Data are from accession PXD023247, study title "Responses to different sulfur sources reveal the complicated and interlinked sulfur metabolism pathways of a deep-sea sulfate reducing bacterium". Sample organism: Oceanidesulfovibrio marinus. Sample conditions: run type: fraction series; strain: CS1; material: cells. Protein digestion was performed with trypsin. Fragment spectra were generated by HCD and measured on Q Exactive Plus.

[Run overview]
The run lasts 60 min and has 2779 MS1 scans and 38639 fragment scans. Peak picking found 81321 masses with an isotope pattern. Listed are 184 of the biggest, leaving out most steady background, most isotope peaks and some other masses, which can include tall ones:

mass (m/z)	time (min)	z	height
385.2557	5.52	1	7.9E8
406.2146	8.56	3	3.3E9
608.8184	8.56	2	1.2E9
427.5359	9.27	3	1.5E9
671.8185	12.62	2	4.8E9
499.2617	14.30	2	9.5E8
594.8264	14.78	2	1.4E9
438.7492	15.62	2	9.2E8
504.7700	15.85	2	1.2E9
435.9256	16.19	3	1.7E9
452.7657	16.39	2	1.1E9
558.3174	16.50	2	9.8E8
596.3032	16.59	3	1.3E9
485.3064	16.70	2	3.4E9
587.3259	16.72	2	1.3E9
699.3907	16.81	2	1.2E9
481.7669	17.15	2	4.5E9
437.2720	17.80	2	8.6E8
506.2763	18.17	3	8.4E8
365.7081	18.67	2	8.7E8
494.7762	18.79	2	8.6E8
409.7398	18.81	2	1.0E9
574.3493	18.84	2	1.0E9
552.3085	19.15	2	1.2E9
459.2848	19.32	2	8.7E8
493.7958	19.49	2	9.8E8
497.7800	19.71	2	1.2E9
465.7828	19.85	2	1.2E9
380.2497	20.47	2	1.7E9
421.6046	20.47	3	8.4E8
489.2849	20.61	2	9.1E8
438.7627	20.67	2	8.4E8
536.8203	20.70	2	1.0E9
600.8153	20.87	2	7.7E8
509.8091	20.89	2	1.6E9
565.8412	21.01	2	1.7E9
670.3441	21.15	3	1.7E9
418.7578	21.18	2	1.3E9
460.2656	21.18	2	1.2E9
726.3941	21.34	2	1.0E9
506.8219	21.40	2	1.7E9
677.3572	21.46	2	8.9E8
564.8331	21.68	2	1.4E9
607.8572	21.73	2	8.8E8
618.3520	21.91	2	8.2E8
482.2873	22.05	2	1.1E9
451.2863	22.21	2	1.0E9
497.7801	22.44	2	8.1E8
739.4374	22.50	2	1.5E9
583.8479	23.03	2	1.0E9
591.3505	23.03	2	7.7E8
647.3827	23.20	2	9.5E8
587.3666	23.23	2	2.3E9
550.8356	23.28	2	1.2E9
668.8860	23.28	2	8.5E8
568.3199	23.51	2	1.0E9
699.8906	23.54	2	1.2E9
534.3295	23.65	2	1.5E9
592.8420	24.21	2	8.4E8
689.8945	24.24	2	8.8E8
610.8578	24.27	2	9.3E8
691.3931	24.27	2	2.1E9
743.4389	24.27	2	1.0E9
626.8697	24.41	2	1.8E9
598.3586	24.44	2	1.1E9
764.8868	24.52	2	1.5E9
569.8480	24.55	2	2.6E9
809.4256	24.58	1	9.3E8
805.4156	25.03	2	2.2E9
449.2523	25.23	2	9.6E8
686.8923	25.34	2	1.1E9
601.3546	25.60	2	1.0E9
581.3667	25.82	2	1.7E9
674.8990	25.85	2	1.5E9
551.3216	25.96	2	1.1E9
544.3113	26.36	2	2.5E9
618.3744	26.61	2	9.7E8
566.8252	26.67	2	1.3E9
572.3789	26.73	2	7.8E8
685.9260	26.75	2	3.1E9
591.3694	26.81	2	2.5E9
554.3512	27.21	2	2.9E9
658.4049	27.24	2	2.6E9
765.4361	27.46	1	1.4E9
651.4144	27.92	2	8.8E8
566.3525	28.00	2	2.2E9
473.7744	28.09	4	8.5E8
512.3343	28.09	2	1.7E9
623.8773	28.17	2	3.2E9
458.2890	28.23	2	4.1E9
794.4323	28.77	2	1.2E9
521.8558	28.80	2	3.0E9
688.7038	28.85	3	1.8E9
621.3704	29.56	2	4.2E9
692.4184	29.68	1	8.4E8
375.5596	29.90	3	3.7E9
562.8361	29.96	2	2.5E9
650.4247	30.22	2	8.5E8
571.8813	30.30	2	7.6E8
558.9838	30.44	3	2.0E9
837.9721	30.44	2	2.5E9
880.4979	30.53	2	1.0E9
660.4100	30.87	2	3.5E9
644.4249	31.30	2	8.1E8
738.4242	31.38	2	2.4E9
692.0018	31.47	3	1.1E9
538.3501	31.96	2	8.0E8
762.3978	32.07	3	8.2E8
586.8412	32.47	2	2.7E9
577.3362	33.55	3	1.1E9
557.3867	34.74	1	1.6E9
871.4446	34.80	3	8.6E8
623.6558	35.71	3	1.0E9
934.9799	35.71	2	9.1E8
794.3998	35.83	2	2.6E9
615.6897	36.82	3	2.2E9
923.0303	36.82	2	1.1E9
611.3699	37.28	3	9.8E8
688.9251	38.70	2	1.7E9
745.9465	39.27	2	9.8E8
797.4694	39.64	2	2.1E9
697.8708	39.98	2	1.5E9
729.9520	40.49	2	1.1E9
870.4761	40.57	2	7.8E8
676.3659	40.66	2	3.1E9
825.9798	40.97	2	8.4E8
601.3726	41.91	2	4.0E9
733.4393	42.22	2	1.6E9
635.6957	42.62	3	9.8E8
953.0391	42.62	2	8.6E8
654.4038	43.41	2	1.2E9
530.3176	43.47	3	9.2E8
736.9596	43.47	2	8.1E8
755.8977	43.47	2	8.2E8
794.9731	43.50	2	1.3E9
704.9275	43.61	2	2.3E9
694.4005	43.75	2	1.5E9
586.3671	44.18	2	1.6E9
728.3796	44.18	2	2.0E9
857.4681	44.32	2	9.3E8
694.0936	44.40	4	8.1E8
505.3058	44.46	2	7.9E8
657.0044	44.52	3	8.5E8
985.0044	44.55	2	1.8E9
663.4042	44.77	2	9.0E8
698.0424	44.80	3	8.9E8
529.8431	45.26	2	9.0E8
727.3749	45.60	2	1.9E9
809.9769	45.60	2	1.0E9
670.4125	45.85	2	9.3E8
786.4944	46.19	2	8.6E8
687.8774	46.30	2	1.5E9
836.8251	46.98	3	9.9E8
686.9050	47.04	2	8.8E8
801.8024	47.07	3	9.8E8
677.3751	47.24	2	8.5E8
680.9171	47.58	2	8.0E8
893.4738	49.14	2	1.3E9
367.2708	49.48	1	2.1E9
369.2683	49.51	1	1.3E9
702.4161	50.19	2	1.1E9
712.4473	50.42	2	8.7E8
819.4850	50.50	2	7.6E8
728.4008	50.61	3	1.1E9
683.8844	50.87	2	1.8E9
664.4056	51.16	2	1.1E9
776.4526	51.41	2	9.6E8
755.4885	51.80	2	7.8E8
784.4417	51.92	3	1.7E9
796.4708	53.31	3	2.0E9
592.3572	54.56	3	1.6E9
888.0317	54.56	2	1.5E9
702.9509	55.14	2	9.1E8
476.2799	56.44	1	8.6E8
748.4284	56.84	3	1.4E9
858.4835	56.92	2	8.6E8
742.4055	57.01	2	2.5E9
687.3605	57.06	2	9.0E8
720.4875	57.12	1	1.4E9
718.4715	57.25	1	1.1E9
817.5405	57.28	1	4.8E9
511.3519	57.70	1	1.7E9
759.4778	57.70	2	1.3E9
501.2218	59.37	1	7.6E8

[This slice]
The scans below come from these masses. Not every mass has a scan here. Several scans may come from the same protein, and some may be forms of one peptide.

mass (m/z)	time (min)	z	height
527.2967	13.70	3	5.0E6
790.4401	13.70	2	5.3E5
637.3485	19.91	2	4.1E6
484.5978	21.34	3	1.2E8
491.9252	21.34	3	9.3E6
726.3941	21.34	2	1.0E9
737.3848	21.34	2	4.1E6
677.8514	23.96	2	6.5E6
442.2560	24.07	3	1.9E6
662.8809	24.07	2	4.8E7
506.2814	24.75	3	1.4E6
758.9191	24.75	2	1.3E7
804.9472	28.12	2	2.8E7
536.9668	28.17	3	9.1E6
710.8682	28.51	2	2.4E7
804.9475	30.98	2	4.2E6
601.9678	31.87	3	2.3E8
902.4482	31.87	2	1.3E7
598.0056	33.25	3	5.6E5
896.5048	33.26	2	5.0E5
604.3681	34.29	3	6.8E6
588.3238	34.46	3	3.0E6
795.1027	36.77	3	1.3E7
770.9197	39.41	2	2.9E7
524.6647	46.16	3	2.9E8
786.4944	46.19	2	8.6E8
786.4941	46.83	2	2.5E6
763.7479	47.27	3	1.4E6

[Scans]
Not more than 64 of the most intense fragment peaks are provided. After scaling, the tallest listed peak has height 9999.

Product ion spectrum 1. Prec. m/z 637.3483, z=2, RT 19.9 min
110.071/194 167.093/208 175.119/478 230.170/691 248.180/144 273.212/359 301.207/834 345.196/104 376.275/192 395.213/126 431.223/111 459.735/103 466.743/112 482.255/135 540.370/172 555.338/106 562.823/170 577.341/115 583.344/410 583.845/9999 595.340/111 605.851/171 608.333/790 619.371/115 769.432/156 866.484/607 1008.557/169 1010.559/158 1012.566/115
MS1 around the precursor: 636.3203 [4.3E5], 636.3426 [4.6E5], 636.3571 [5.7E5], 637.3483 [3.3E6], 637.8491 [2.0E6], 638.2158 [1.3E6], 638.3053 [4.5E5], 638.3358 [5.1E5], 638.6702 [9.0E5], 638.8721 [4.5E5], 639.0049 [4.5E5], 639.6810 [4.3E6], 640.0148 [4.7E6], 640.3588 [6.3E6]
Interpretation: no peptide assigned

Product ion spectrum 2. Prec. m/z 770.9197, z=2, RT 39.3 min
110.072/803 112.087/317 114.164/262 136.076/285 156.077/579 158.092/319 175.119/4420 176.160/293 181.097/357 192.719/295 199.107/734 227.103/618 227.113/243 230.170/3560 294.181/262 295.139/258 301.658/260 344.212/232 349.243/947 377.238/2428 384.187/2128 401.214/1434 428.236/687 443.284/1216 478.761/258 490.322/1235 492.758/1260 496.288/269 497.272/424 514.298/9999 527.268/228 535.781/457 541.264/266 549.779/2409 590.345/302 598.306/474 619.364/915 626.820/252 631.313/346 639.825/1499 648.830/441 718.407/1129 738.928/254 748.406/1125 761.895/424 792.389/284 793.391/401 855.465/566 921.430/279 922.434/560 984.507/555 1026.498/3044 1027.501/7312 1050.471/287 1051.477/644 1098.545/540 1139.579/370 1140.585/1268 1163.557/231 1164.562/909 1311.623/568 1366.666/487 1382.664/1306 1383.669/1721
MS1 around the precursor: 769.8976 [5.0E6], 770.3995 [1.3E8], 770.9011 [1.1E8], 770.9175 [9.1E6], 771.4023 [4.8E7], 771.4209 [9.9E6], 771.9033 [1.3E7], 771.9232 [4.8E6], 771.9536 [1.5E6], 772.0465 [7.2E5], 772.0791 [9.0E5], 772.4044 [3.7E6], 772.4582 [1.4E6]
Interpretation: (tmt)-NVFQHENPTLL [almost certain, 99%]
Source protein: 2-amino-3,7-dideoxy-D-threo-hept-6-ulosonate synthase (DQK91_05055, A0A6P1ZNY8)
Peak identities:
mz,ion
110.072,immonium H
230.170,tag ion
344.212,b1
428.236,b5²⁺
443.284,b2
492.758,b6²⁺
541.264,b7-NH3²⁺
549.779,b7²⁺
590.345,b3
598.306,b8²⁺
639.825,b9-H2O²⁺
648.830,b9²⁺
718.407,b4
855.465,b5
984.507,b6
1098.545,b7

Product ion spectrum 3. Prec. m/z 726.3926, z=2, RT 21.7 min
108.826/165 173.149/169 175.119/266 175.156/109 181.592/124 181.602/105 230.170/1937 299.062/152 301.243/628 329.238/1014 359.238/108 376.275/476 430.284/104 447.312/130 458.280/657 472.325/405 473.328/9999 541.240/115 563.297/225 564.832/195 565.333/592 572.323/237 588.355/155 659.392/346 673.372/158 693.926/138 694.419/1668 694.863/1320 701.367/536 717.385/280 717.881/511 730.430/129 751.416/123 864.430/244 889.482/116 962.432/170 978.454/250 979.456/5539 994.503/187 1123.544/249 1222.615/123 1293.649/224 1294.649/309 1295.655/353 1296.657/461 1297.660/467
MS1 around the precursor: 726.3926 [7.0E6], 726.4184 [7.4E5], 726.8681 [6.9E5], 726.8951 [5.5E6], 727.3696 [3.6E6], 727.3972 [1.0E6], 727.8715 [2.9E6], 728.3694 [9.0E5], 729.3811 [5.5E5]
Interpretation: (tmt)-VENEYDPK(tmt) [almost certain, 99%]
Source protein: 2-amino-3,7-dideoxy-D-threo-hept-6-ulosonate synthase (DQK91_05055, A0A6P1ZNY8)
Peak identities:
mz,ion
230.170,tag ion
301.243,a1
329.238,b1
376.275,y1
430.284,a2
458.280,b2
473.328,y2
572.323,b3
588.355,y3
673.372,a4
701.367,b4
717.385,precursor-H2O²⁺
717.881,precursor-NH3²⁺
751.416,y4
864.430,b5
962.432,b6-NH3
979.456,b6
994.503,y6
1123.544,y7

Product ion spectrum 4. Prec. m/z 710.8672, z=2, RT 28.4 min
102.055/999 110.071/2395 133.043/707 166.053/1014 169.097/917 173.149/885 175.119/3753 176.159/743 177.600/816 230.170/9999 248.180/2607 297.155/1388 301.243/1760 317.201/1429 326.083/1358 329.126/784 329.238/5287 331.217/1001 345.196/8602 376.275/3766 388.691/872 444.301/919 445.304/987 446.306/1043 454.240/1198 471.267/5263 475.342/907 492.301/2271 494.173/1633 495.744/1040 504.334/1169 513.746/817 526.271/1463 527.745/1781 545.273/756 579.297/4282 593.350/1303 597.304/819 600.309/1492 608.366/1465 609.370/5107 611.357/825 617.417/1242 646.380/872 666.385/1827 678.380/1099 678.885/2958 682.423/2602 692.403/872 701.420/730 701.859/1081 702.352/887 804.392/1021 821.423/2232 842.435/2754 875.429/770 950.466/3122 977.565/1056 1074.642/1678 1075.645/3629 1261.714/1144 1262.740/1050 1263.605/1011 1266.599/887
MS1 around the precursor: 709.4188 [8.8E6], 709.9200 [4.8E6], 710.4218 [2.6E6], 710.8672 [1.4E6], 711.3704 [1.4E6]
Interpretation: (tmt)-SFDLEEPAQR [almost certain, 99%]
Source protein: Glycosyltransferase family 4 protein (E8L03_13010, A0ABX6NJD7)
Peak identities:
mz,ion
102.055,immonium E
175.119,y1
230.170,tag ion
297.155,int PAQ
317.201,b1
454.240,y4-NH3
471.267,y4
579.297,b3
600.309,y5
701.859,precursor-H2O²⁺
702.352,precursor-NH3²⁺
821.423,b5
842.435,y7
950.466,b6

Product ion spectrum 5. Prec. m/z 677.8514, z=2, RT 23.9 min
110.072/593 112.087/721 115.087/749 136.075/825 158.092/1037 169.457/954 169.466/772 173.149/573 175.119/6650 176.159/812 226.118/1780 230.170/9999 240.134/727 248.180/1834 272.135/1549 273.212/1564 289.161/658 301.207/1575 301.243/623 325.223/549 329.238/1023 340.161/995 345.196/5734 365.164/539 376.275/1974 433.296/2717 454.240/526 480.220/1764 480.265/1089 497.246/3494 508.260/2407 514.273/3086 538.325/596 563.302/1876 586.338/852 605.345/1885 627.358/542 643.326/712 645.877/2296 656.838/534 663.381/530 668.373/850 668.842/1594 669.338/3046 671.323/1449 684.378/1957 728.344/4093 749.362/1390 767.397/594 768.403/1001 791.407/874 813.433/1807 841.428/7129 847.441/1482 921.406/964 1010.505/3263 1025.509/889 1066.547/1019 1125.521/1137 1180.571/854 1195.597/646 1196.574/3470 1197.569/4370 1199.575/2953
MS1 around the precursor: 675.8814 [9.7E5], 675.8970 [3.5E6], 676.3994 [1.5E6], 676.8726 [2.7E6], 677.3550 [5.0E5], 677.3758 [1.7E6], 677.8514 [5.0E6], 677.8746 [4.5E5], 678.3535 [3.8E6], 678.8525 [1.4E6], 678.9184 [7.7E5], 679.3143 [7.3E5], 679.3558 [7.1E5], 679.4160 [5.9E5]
Interpretation: (tmt)-DYYGLPQNR [almost certain, 99%]
Source protein: Glycosyltransferase family 4 protein (E8L03_13010, A0ABX6NJD7)
Peak identities:
mz,ion
112.087,immonium R-NH3
136.075,immonium Y
158.092,y1-NH3
175.119,y1
226.118,int PQ
230.170,tag ion
272.135,y2-NH3
289.161,y2
340.161,int PQN
345.196,b1
480.265,a2
497.246,y4-NH3
508.260,b2
514.273,y4
627.358,y5
643.326,a3
668.842,precursor-H2O²⁺
669.338,precursor-NH3²⁺
671.323,b3
684.378,y6
728.344,b4
813.433,a5
841.428,b5
847.441,y7
1010.505,y8
1066.547,b7

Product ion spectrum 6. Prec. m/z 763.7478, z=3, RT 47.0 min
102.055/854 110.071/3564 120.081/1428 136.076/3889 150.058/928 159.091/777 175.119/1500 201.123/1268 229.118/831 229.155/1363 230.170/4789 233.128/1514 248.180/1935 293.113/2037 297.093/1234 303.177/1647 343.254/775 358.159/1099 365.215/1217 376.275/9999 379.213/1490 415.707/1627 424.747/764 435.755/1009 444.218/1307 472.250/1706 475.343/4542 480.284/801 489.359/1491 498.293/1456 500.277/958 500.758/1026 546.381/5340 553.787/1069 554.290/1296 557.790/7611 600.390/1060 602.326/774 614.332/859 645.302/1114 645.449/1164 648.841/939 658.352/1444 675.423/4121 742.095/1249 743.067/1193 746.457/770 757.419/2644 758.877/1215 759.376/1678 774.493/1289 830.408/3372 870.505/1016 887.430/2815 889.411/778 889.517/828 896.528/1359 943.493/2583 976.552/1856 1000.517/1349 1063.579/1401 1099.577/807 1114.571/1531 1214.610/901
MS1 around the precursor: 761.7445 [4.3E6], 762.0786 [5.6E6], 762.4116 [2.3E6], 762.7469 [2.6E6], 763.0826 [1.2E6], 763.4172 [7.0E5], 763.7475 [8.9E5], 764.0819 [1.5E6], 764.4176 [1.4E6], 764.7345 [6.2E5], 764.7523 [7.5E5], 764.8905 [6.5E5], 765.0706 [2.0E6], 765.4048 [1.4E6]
Interpretation: (tmt)-ADGGDIELVDVTDDGIVK(tmt) [almost certain, 99%]
Source protein: NifU family protein (DQK91_00555, A0A6P1ZM88)
Peak identities:
mz,ion
102.055,immonium E
230.170,tag ion
358.159,int DIE
376.275,y1
475.343,y2
645.302,b5
645.449,y4
757.419,y12-H2O²⁺
887.430,b7
976.552,y7
1000.517,b8
1099.577,b9
1214.610,b10

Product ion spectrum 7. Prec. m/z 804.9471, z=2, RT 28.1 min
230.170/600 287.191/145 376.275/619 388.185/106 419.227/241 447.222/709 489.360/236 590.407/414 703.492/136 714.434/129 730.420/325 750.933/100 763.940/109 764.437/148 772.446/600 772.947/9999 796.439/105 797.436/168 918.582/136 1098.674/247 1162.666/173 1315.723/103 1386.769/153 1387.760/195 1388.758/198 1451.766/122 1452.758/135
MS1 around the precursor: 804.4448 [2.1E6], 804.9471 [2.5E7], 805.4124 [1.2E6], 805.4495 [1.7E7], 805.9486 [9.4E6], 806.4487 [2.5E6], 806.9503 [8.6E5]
Interpretation: (tmt)-GC(cam)PM(ox)SQITLK(tmt) [almost certain, 99%]
Source protein: NifU family protein (DQK91_00555, A0A6P1ZM88)
Peak identities:
mz,ion
230.170,tag ion
287.191,b1
376.275,y1
419.227,a2
447.222,b2
489.360,y2
590.407,y3
703.492,y4
772.947,precursor-CH4SO²⁺
796.439,precursor-NH3²⁺
918.582,y6
1098.674,y8-CH4SO
1162.666,y8

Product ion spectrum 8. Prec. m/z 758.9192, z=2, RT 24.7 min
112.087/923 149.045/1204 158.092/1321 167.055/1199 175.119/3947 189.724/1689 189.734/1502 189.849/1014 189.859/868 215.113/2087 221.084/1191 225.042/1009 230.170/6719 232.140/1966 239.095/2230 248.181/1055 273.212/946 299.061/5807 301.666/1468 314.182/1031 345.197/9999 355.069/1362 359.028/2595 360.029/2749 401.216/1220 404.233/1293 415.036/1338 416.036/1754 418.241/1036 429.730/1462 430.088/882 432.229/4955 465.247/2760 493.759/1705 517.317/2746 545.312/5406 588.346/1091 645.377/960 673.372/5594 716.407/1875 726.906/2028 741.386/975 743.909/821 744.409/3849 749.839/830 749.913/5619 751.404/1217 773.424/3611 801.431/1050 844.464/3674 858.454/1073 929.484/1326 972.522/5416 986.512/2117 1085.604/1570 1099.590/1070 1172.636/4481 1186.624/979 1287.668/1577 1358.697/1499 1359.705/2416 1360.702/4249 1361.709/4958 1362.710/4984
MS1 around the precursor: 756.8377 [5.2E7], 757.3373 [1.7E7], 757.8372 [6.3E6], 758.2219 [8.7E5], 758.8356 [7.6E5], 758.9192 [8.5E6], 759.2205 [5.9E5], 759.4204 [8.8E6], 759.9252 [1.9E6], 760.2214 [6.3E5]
Interpretation: (tmt)-DSIQAGGAGLSVGR [almost certain, 99%]
Source protein: 2-amino-3,7-dideoxy-D-threo-hept-6-ulosonate synthase (DQK91_05055, A0A6P1ZNY8)
Peak identities:
mz,ion
112.087,immonium R-NH3
158.092,y1-NH3
175.119,y1
215.113,y2-NH3
230.170,tag ion
232.140,y2
314.182,y3-NH3
345.197,b1
401.216,y4-NH3
404.233,a2
418.241,y4
432.229,b2
517.317,a3
545.312,b3
588.346,y6
645.377,a4
673.372,b4
716.407,y8
744.409,b5
749.913,precursor-H2O²⁺
773.424,y9
801.431,b6
844.464,y10
858.454,b7
929.484,b8
972.522,y11
986.512,b9
1085.604,y12
1099.590,b10
1172.636,y13
1186.624,b11

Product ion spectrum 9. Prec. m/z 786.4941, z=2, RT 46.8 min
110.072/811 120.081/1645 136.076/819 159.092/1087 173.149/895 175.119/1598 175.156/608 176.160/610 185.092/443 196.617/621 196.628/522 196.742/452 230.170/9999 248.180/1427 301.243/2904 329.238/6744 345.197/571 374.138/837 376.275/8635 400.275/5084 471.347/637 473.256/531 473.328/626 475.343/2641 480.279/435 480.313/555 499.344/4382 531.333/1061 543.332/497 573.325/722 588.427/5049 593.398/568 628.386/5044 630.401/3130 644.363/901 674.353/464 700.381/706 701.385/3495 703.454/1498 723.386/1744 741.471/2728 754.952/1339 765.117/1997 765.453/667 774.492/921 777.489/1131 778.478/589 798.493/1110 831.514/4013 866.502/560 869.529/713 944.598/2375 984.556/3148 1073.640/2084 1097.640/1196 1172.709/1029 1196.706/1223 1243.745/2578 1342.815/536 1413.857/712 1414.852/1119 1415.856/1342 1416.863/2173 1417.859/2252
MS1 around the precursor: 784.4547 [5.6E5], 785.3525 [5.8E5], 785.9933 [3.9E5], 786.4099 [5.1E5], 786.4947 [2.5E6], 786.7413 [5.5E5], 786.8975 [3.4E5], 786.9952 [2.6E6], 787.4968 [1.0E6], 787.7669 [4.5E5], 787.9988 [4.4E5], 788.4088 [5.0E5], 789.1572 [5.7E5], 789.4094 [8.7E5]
Interpretation: (tmt)-VAVELGADIVK(tmt) [almost certain, 99%]
Source protein: 2-amino-3,7-dideoxy-D-threo-hept-6-ulosonate synthase (DQK91_05055, A0A6P1ZNY8)
Peak identities:
mz,ion
230.170,tag ion
301.243,a1
329.238,b1
376.275,y1
400.275,b2
471.347,a3
475.343,y2
499.344,b3
588.427,y3
628.386,b4
703.454,y4
741.471,b5
774.492,y5
777.489,precursor-H2O²⁺
798.493,b6
831.514,y6
869.529,b7
944.598,y7
984.556,b8
1073.640,y8
1097.640,b9
1172.709,y9
1196.706,b10
1243.745,y10

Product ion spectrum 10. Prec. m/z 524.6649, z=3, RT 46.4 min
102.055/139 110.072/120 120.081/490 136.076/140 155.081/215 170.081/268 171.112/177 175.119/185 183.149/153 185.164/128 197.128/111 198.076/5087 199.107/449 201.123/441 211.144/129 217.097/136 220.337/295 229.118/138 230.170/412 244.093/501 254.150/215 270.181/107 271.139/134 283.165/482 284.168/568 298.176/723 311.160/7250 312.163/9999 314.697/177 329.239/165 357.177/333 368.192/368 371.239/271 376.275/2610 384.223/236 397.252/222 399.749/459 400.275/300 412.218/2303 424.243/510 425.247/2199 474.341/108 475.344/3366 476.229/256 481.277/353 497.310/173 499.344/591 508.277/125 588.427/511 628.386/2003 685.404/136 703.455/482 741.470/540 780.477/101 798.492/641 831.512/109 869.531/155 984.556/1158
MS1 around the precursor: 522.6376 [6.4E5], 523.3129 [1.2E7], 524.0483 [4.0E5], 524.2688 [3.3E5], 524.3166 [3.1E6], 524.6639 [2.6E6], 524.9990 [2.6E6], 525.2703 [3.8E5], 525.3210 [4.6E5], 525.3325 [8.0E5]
The same neutral mass as scan 9, in a different charge state and at about the same time. Recurring here: that scan's b6, b7, b8, y1, y2, y3, y4 and y6.
Interpretation: (tmt)-VAVELGADIVK(tmt) [almost certain, 99%]
Source protein: 2-amino-3,7-dideoxy-D-threo-hept-6-ulosonate synthase (DQK91_05055, A0A6P1ZNY8)
Peak identities:
mz,ion
102.055,immonium E
230.170,tag ion
244.093,int GAD
329.239,b1
357.177,int LGAD
376.275,y1
400.275,b2
475.344,y2
499.344,b3
588.427,y3
628.386,b4
703.455,y4
741.470,b5
780.477,b6-H2O
798.492,b6
831.512,y6
869.531,b7
984.556,b8

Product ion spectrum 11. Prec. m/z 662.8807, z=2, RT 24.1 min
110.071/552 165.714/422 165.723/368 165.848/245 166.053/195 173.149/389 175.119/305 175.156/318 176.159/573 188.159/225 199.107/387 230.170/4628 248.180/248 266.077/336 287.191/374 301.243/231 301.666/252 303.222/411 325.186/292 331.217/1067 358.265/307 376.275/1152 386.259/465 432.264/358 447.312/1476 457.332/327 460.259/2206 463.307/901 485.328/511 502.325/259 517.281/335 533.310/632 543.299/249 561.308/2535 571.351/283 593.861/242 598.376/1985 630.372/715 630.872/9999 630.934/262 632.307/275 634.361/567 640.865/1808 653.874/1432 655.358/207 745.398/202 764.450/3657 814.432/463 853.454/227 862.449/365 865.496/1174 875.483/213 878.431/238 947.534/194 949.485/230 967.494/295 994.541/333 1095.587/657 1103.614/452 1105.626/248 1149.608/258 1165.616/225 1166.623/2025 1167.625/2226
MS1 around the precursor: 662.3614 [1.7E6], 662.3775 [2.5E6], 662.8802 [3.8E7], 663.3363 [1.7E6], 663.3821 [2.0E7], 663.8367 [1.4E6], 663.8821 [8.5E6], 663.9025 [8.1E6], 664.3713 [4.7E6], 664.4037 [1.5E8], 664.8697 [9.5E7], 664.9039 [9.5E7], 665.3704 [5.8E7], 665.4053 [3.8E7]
Interpretation: (tmt)-TETPGFSK(tmt) [almost certain, 98%]
Source protein: GNAT family N-acetyltransferase (DQK91_09625, A0A6P1ZK38)
Peak identities:
mz,ion
230.170,tag ion
303.222,a1
331.217,b1
358.265,y1-H2O
376.275,y1
432.264,a2
460.259,b2
463.307,y2
533.310,a3
543.299,b3-H2O
561.308,b3
653.874,precursor-H2O²⁺
764.450,y5
862.449,b6
865.496,y6
949.485,b7
994.541,y7

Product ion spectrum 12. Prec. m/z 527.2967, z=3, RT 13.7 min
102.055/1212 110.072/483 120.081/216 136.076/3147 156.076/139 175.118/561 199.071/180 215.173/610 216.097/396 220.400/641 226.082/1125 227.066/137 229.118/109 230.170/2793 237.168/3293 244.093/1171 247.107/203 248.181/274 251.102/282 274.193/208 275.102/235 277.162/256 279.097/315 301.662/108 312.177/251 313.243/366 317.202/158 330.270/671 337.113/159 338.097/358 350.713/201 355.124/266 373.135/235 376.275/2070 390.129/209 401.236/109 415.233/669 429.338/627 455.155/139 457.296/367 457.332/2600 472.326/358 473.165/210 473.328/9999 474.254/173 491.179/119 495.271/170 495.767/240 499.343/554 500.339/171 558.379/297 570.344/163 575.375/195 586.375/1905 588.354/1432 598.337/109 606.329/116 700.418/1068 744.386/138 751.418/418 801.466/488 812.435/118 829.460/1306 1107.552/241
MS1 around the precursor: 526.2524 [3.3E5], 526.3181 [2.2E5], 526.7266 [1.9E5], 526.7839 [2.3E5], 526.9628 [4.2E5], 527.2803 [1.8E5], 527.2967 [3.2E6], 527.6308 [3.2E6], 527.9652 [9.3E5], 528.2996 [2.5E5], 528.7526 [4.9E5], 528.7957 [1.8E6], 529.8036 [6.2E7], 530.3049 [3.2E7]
Compared with scan 3, the neutral mass is about 128.10 Da heavier. The peaks in common include that scan's y1, y2, y3 and y4. Shifted by that mass: scan 3's b1 to 457.332 (b2 here), b2 to 586.375 (b3 here), b3 to 700.418 (b4 here), b4 to 829.460 (b5 here), b6 to 1107.552 (b7 here).
Interpretation: K(tmt)VENEYDPK(tmt) [highly likely, 90%]
Source protein: 2-amino-3,7-dideoxy-D-threo-hept-6-ulosonate synthase (DQK91_05055, A0A6P1ZNY8)
Peak identities:
mz,ion
102.055,immonium E
136.076,immonium Y
216.097,int EN-CO
226.082,int EN-H2O
229.118,int VE
230.170,tag ion
237.168,y2²⁺
244.093,int EN
251.102,int YD-CO
279.097,int YD
330.270,a1
350.713,b4²⁺
355.124,int ENE-H2O
373.135,int ENE
376.275,y1
415.233,b5²⁺
429.338,a2
457.332,b2
473.328,y2
558.379,a3
570.344,y3-H2O
586.375,b3
588.354,y3
700.418,b4
751.418,y4
801.466,a5
812.435,b5-NH3
829.460,b5
1107.552,b7

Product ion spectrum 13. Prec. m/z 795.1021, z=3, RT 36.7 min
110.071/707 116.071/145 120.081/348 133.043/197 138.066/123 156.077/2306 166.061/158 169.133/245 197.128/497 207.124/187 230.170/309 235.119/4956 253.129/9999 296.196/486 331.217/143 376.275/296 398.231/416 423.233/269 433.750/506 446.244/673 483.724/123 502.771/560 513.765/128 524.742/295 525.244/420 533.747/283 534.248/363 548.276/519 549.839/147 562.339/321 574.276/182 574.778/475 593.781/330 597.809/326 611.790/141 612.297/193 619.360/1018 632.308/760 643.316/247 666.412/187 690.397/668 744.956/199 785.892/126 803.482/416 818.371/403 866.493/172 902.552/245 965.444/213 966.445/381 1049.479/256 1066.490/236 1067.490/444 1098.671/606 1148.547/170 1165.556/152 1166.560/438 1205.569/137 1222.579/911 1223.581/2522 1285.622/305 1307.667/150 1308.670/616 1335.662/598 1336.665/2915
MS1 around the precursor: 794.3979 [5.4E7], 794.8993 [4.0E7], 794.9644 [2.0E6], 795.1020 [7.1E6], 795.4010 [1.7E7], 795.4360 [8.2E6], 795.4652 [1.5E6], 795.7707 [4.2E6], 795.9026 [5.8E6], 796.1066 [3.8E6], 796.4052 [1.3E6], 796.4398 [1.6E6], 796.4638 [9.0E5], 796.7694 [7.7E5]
Interpretation: (tmt)-HTVVEAC(cam)C(cam)VPVVIAGGEK(tmt) [almost certain, 99%]
Source protein: 2-amino-3,7-dideoxy-D-threo-hept-6-ulosonate synthase (DQK91_05055, A0A6P1ZNY8)
Peak identities:
mz,ion
110.071,immonium H
133.043,immonium C(cam)
230.170,tag ion
376.275,y1
398.231,b5²⁺
433.750,b6²⁺
513.765,b7²⁺
549.839,y9²⁺
562.339,y3
593.781,b8²⁺
619.360,y4
643.316,b9²⁺
666.412,b4
690.397,y5
803.482,y6
866.493,b6
902.552,y7
1098.671,y9
1285.622,b9

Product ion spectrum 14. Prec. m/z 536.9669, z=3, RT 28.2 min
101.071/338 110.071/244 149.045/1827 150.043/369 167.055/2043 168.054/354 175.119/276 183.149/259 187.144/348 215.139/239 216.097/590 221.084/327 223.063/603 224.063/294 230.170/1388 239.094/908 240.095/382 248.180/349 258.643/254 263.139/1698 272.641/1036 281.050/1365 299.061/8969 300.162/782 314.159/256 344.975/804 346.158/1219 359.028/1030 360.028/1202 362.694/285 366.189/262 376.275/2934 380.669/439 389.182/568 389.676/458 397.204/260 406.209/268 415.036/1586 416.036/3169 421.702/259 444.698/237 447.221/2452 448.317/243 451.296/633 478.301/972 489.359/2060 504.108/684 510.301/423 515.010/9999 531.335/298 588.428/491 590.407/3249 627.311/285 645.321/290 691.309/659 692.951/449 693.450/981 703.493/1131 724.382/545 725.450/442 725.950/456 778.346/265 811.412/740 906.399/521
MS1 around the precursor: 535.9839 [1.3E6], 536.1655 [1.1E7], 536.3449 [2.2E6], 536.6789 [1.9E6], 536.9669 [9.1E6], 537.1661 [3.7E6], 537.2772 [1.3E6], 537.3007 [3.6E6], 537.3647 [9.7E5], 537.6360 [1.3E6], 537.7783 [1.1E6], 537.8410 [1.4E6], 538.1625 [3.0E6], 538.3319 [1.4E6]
Same neutral mass as scan 7, at another charge and at about the same time. The peaks in common include that scan's b2, y1, y2, y3 and y4.
Interpretation: (tmt)-GC(cam)PM(ox)SQITLK(tmt) [almost certain, 99%]
Source protein: NifU family protein (DQK91_00555, A0A6P1ZM88)
Peak identities:
mz,ion
101.071,immonium Q
230.170,tag ion
376.275,y1
447.221,b2
489.359,y2
590.407,y3
627.311,b4-CH4SO
691.309,b4
703.493,y4
778.346,b5
906.399,b6

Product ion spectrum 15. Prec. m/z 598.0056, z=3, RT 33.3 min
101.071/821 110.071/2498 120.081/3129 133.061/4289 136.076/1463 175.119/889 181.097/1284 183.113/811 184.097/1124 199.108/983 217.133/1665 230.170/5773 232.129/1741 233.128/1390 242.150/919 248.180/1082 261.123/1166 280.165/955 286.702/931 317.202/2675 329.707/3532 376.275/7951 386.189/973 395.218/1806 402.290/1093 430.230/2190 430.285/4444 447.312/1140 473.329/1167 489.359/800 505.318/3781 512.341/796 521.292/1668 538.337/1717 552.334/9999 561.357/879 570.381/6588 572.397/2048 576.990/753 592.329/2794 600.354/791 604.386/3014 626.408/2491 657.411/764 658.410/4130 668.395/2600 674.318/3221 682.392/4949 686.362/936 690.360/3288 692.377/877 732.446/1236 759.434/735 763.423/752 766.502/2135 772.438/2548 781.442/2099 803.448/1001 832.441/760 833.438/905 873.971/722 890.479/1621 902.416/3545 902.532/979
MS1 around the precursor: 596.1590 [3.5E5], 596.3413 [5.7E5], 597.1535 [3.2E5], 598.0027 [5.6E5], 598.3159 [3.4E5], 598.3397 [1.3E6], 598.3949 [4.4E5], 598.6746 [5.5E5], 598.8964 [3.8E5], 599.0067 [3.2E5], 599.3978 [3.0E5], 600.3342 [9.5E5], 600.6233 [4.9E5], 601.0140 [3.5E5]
Interpretation: (tmt)-SASTNISPFPNAK(tmt) [almost certain, 99%]
Source protein: 2-amino-3,7-dideoxy-D-threo-hept-6-ulosonate synthase (DQK91_05055, A0A6P1ZNY8)
Peak identities:
mz,ion
120.081,immonium F
230.170,tag ion
317.202,b1
329.707,y4²⁺
376.275,y1
430.285,y2-NH3
447.312,y2
561.357,y3
592.329,precursor-NH3³⁺
658.410,y4
690.360,b5
803.448,b6
890.479,b7
902.532,y6

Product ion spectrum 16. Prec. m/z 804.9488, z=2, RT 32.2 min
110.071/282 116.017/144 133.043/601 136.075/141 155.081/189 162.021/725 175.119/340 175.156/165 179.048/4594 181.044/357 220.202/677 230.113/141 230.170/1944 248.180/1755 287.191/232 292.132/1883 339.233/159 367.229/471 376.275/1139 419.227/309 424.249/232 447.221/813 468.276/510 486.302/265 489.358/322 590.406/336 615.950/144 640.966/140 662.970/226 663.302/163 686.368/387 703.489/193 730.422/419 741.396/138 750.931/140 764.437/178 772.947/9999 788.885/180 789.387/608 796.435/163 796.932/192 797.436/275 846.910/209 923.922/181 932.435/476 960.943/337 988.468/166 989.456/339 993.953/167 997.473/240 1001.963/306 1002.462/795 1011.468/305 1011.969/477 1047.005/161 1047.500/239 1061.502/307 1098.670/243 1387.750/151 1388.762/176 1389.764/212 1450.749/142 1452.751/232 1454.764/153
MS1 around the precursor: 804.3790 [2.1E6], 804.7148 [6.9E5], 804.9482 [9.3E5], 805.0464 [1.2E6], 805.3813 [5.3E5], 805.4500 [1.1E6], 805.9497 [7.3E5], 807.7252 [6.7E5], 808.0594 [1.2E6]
The same precursor as scan 7, but 4 min later. Shared peaks include that scan's b1, b2, y1, y2, y3 and y4.
Interpretation: (tmt)-GC(cam)PM(ox)SQITLK(tmt) [highly likely, 90%]
Source protein: NifU family protein (DQK91_00555, A0A6P1ZM88)
Peak identities:
mz,ion
133.043,immonium C(cam)
230.170,tag ion
287.191,b1
376.275,y1
419.227,a2
447.221,b2
489.358,y2
590.406,y3
703.489,y4
772.947,precursor-CH4SO²⁺
796.435,precursor-NH3²⁺
796.932,precursor-NH3²⁺ M+1
797.436,precursor-NH3²⁺ M+2
1002.462,b7-NH3
1098.670,y8-CH4SO

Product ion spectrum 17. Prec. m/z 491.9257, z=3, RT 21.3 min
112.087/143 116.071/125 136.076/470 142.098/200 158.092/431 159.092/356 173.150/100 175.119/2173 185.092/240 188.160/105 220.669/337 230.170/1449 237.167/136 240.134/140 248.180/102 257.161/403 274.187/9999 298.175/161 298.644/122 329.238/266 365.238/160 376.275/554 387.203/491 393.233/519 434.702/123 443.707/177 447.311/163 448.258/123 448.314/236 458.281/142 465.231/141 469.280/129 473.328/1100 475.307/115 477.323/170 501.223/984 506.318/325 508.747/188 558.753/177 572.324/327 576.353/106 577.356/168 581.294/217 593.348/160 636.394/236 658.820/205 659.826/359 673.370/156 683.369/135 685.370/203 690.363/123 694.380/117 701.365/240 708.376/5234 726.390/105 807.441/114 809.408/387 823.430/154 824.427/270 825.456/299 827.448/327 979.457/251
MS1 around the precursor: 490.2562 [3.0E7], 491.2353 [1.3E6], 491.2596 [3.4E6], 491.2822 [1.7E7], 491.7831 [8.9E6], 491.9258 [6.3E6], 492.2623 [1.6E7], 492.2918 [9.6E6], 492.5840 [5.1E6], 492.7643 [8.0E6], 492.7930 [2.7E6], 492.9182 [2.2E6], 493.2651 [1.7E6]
Interpretation: (tmt)-VENEYDPK(tmt) with a sodium ion in place of a proton (+21.982 Da); the site is not settled [about even, 40%]
Source protein: 2-amino-3,7-dideoxy-D-threo-hept-6-ulosonate synthase (DQK91_05055, A0A6P1ZNY8), if the peptide is right
Peak identities:
mz,ion
136.076,immonium Y
230.170,tag ion
237.167,y2²⁺
329.238,b1
376.275,y1
387.203,y4²⁺
458.281,b2
473.328,y2
508.747,y6²⁺
572.324,b3
673.370,a4
701.365,b4

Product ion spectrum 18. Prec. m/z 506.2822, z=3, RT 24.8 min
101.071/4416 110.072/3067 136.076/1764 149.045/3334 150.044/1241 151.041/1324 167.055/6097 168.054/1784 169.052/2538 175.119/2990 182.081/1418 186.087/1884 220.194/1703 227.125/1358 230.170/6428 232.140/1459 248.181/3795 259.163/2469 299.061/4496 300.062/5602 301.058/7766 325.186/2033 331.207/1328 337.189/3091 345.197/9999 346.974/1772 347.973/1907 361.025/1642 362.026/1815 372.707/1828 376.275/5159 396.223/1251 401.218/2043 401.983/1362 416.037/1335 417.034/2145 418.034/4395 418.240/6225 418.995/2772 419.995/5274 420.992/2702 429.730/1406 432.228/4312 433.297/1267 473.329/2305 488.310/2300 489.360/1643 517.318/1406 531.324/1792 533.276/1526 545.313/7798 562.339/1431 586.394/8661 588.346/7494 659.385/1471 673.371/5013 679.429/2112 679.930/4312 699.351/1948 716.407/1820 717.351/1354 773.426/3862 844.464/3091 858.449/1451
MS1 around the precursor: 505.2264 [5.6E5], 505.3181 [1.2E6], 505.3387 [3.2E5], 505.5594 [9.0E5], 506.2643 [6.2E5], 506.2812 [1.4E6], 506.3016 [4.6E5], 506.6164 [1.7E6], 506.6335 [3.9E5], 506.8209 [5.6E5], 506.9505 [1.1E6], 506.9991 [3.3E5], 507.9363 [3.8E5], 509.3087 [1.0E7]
Same neutral mass as scan 8, at another charge and at about the same time. Shared peaks include scan 8's b7, y1, y2, y4, y6, y8, y9 and y10.
Interpretation: (tmt)-DSIQAGGAGLSVGR [almost certain, 99%]
Source protein: 2-amino-3,7-dideoxy-D-threo-hept-6-ulosonate synthase (DQK91_05055, A0A6P1ZNY8)
Peak identities:
mz,ion
101.071,immonium Q
175.119,y1
186.087,int AGG
230.170,tag ion
232.140,y2
331.207,y3
345.197,b1
401.218,y4-NH3
418.240,y4
432.228,b2
517.318,a3
531.324,y5
545.313,b3
588.346,y6
659.385,y7
673.371,b4
716.407,y8
773.426,y9
844.464,y10
858.449,b7

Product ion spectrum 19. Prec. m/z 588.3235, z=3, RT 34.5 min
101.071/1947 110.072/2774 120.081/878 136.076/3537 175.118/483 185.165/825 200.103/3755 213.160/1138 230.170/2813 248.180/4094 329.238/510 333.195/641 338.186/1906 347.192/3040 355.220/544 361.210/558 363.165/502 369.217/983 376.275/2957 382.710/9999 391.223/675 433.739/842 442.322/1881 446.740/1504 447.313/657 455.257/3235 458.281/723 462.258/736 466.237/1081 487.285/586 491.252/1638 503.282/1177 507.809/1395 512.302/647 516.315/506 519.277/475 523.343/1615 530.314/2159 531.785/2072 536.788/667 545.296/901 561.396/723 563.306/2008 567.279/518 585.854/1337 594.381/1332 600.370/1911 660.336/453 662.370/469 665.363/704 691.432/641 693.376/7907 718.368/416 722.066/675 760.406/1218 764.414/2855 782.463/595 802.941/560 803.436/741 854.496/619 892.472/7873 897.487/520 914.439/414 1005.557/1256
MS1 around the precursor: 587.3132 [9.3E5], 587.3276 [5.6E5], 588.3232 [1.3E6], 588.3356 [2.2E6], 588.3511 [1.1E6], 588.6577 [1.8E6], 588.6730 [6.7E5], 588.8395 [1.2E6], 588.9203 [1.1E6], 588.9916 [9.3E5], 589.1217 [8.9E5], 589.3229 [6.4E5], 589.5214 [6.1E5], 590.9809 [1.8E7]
Interpretation: (tmt)-WALHEDSTAFK(tmt) [almost certain, 99%]
Source protein: GNAT family N-acetyltransferase (DQK91_09625, A0A6P1ZK38)
Peak identities:
mz,ion
110.072,immonium H
120.081,immonium F
230.170,tag ion
369.217,b4²⁺
376.275,y1
433.739,b5²⁺
487.285,b2
491.252,b6²⁺
523.343,y2
594.381,y3
600.370,b3
782.463,y5
897.487,y6

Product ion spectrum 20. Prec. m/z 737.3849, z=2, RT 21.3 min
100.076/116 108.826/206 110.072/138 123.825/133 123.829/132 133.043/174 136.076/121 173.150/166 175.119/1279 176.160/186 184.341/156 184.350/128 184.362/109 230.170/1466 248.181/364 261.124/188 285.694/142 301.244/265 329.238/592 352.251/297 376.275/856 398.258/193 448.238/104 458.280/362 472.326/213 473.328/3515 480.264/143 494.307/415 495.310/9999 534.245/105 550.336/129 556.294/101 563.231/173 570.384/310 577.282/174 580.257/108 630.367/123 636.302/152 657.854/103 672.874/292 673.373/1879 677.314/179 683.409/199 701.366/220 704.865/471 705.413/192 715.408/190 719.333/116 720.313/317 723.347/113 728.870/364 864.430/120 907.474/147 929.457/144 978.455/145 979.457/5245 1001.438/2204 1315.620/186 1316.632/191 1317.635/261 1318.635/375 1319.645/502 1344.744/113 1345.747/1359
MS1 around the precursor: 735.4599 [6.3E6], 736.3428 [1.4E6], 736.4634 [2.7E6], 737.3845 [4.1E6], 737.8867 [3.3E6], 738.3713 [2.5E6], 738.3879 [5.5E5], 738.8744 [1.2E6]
Against scan 3, the neutral mass is about 21.98 Da heavier. The peaks in common include scan 3's b1, b2, b4, b5, y1 and y2. Moved by the same mass: that scan's b6 to 1001.438.
Interpretation: (tmt)-VENEYDPK(tmt) + a sodium ion in place of a proton (+21.982 Da) (site open) [highly likely, 90%]
Source protein: 2-amino-3,7-dideoxy-D-threo-hept-6-ulosonate synthase (DQK91_05055, A0A6P1ZNY8)
Peak identities:
mz,ion
136.076,immonium Y
230.170,tag ion
301.244,a1
329.238,b1
376.275,y1
458.280,b2
473.328,y2
673.373,a4
701.366,b4
728.870,precursor-NH3²⁺
864.430,b5
1001.438,b6

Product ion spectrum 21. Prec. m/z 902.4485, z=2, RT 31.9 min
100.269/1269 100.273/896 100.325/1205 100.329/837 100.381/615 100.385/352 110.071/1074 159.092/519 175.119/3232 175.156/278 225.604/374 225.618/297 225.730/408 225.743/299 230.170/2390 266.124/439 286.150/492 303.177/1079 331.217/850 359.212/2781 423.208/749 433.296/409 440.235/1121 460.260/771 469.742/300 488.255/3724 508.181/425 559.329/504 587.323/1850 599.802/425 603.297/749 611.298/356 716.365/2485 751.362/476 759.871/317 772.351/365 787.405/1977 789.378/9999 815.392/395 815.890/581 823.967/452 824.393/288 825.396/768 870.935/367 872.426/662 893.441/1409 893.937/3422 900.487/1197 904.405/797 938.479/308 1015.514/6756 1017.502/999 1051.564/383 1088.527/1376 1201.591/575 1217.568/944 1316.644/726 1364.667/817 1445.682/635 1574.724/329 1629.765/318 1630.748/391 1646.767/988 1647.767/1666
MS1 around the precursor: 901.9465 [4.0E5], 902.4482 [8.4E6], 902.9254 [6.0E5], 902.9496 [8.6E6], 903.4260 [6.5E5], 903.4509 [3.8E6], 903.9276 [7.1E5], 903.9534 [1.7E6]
Interpretation: (tmt)-EEVEAIDWYHQR [almost certain, 99%]
Source protein: Ferritin (DQK91_03035, A0A6P1ZJD0)
Peak identities:
mz,ion
110.071,immonium H
159.092,immonium W
175.119,y1
230.170,tag ion
266.124,int HQ
286.150,y2-NH3
303.177,y2
331.217,a1
359.212,b1
423.208,y3-NH3
440.235,y3
460.260,a2
488.255,b2
559.329,a3
587.323,b3
603.297,y4
716.365,b4
751.362,b10²⁺
772.351,y5-NH3
787.405,b5
789.378,y5
815.392,b11²⁺
815.890,b11²⁺ M+1
893.441,precursor-H2O²⁺
893.937,precursor-NH3²⁺
900.487,b6
904.405,y6
1015.514,b7
1088.527,y8
1201.591,b8
1217.568,y9
1316.644,y10
1364.667,b9
1445.682,y11
1629.765,b11

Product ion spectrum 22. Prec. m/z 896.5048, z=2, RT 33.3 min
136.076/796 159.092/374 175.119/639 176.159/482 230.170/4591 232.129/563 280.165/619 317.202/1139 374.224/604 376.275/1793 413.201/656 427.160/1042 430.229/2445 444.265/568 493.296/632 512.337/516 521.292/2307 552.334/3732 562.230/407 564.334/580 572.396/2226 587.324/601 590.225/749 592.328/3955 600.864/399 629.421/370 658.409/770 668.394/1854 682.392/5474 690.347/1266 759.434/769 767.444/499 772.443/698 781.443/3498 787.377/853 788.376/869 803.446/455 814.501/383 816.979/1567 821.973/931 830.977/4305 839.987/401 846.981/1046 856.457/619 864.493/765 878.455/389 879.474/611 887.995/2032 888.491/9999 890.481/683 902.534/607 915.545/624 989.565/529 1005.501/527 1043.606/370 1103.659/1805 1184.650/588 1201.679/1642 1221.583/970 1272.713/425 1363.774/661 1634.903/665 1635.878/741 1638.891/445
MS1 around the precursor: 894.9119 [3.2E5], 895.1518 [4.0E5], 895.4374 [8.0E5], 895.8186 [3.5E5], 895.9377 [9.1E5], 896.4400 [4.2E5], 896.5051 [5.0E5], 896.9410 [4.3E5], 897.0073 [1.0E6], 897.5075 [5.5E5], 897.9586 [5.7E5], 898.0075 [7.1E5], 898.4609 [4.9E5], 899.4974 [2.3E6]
The same neutral mass as scan 15, in a different charge state and at about the same time. Recurring here: scan 15's b1, b6, b7, y1, y4 and y6.
Interpretation: (tmt)-SASTNISPFPNAK(tmt) [about even, 50%]
Source protein: 2-amino-3,7-dideoxy-D-threo-hept-6-ulosonate synthase (DQK91_05055, A0A6P1ZNY8), if the peptide is right
Peak identities:
mz,ion
230.170,tag ion
317.202,b1
376.275,y1
658.409,y4
803.446,b6
887.995,precursor-NH3²⁺
890.481,b7
902.534,y6
989.565,y7

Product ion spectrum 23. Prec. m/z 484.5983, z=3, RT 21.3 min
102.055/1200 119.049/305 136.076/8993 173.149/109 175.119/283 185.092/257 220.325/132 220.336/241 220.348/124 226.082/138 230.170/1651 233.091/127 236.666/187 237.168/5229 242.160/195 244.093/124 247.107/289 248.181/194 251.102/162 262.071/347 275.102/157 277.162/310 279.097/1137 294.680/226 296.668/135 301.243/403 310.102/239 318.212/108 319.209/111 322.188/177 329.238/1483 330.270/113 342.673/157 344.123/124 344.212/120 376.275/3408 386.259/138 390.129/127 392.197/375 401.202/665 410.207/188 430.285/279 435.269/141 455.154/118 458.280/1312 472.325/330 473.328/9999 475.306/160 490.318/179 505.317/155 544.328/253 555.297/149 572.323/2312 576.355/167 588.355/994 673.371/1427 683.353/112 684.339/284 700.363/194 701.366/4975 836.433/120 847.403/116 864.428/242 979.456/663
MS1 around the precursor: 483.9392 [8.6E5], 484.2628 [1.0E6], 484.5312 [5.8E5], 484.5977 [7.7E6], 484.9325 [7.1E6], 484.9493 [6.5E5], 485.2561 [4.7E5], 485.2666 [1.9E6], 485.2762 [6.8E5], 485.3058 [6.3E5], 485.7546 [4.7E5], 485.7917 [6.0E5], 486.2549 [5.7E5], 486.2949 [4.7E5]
The same neutral mass as scan 3, at another charge and at about the same time. Shared peaks include that scan's b2, b3, b4, b5, b6, y1, y2 and y3.
Interpretation: (tmt)-VENEYDPK(tmt) [almost certain, 99%]
Source protein: 2-amino-3,7-dideoxy-D-threo-hept-6-ulosonate synthase (DQK91_05055, A0A6P1ZNY8)
Peak identities:
mz,ion
102.055,immonium E
136.076,immonium Y
226.082,int EN-H2O
230.170,tag ion
237.168,y2²⁺
244.093,int EN
251.102,int YD-CO
279.097,int YD
294.680,y3²⁺
301.243,a1
329.238,b1
376.275,y1
430.285,a2
458.280,b2
473.328,y2
544.328,a3
555.297,b3-NH3
572.323,b3
588.355,y3
673.371,a4
683.353,b4-H2O
684.339,b4-NH3
701.366,b4
836.433,a5
847.403,b5-NH3
864.428,b5
979.456,b6

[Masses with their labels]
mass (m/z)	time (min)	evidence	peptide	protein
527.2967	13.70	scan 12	K(tmt)VENEYDPK(tmt)	2-amino-3,7-dideoxy-D-threo-hept-6-ulosonate synthase (A0A6P1ZNY8)
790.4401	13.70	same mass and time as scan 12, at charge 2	K(tmt)VENEYDPK(tmt)	2-amino-3,7-dideoxy-D-threo-hept-6-ulosonate synthase (A0A6P1ZNY8)
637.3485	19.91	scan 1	unknown	-
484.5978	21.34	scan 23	(tmt)-VENEYDPK(tmt)	2-amino-3,7-dideoxy-D-threo-hept-6-ulosonate synthase (A0A6P1ZNY8)
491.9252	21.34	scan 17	(tmt)-VENEYDPK(tmt) plus a sodium ion in place of a proton (+21.982 Da), site not determined (only a guess)	2-amino-3,7-dideoxy-D-threo-hept-6-ulosonate synthase (A0A6P1ZNY8), if the peptide is right
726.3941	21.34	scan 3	(tmt)-VENEYDPK(tmt)	2-amino-3,7-dideoxy-D-threo-hept-6-ulosonate synthase (A0A6P1ZNY8)
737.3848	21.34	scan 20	(tmt)-VENEYDPK(tmt) + a sodium ion in place of a proton (+21.982 Da) (site open)	2-amino-3,7-dideoxy-D-threo-hept-6-ulosonate synthase (A0A6P1ZNY8)
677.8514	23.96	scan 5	(tmt)-DYYGLPQNR	Glycosyltransferase family 4 protein (A0ABX6NJD7)
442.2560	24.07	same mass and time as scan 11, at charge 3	(tmt)-TETPGFSK(tmt)	GNAT family N-acetyltransferase (A0A6P1ZK38)
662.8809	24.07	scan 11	(tmt)-TETPGFSK(tmt)	GNAT family N-acetyltransferase (A0A6P1ZK38)
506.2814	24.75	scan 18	(tmt)-DSIQAGGAGLSVGR	2-amino-3,7-dideoxy-D-threo-hept-6-ulosonate synthase (A0A6P1ZNY8)
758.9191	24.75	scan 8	(tmt)-DSIQAGGAGLSVGR	2-amino-3,7-dideoxy-D-threo-hept-6-ulosonate synthase (A0A6P1ZNY8)
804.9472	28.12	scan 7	(tmt)-GC(cam)PM(ox)SQITLK(tmt)	NifU family protein (A0A6P1ZM88)
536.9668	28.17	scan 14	(tmt)-GC(cam)PM(ox)SQITLK(tmt)	NifU family protein (A0A6P1ZM88)
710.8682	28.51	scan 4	(tmt)-SFDLEEPAQR	Glycosyltransferase family 4 protein (A0ABX6NJD7)
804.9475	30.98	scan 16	(tmt)-GC(cam)PM(ox)SQITLK(tmt)	NifU family protein (A0A6P1ZM88)
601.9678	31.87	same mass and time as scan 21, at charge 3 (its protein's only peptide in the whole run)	(tmt)-EEVEAIDWYHQR	Ferritin (A0A6P1ZJD0) (rests on one peptide)
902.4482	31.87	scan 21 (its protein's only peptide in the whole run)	(tmt)-EEVEAIDWYHQR	Ferritin (A0A6P1ZJD0) (rests on one peptide)
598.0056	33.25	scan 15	(tmt)-SASTNISPFPNAK(tmt)	2-amino-3,7-dideoxy-D-threo-hept-6-ulosonate synthase (A0A6P1ZNY8)
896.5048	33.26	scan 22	(tmt)-SASTNISPFPNAK(tmt) (uncertain)	2-amino-3,7-dideoxy-D-threo-hept-6-ulosonate synthase (A0A6P1ZNY8), if the peptide is right
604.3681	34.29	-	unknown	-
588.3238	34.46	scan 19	(tmt)-WALHEDSTAFK(tmt)	GNAT family N-acetyltransferase (A0A6P1ZK38)
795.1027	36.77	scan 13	(tmt)-HTVVEAC(cam)C(cam)VPVVIAGGEK(tmt)	2-amino-3,7-dideoxy-D-threo-hept-6-ulosonate synthase (A0A6P1ZNY8)
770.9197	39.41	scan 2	(tmt)-NVFQHENPTLL	2-amino-3,7-dideoxy-D-threo-hept-6-ulosonate synthase (A0A6P1ZNY8)
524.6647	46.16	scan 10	(tmt)-VAVELGADIVK(tmt)	2-amino-3,7-dideoxy-D-threo-hept-6-ulosonate synthase (A0A6P1ZNY8)
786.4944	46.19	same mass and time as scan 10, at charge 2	(tmt)-VAVELGADIVK(tmt)	2-amino-3,7-dideoxy-D-threo-hept-6-ulosonate synthase (A0A6P1ZNY8)
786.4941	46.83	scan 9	(tmt)-VAVELGADIVK(tmt)	2-amino-3,7-dideoxy-D-threo-hept-6-ulosonate synthase (A0A6P1ZNY8)
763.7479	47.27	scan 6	(tmt)-ADGGDIELVDVTDDGIVK(tmt)	NifU family protein (A0A6P1ZM88)

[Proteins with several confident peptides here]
- Scans 2, 3, 8, 9, 10, 12, 13, 15, 18, 20 and 23: 7 peptides of 2-amino-3,7-dideoxy-D-threo-hept-6-ulosonate synthase (DQK91_05055, A0A6P1ZNY8). These scans cover residues 80-92, 151-159, 167-177, 188-205 and 218-242 of its 268 residues. Scans 17 and 22 may belong here too.
- Scans 4 and 5: 2 peptides of Glycosyltransferase family 4 protein (E8L03_13010, A0ABX6NJD7). These scans cover residues 43-52 and 376-384 of its 590 residues.
- Scans 6, 7, 14 and 16: 2 peptides of NifU family protein (DQK91_00555, A0A6P1ZM88). These scans cover residues 18-35 and 44-53 of its 73 residues.
- Scans 11 and 19: 2 peptides of GNAT family N-acetyltransferase (DQK91_09625, A0A6P1ZK38). These scans cover residues 55-65 and 122-129 of its 163 residues.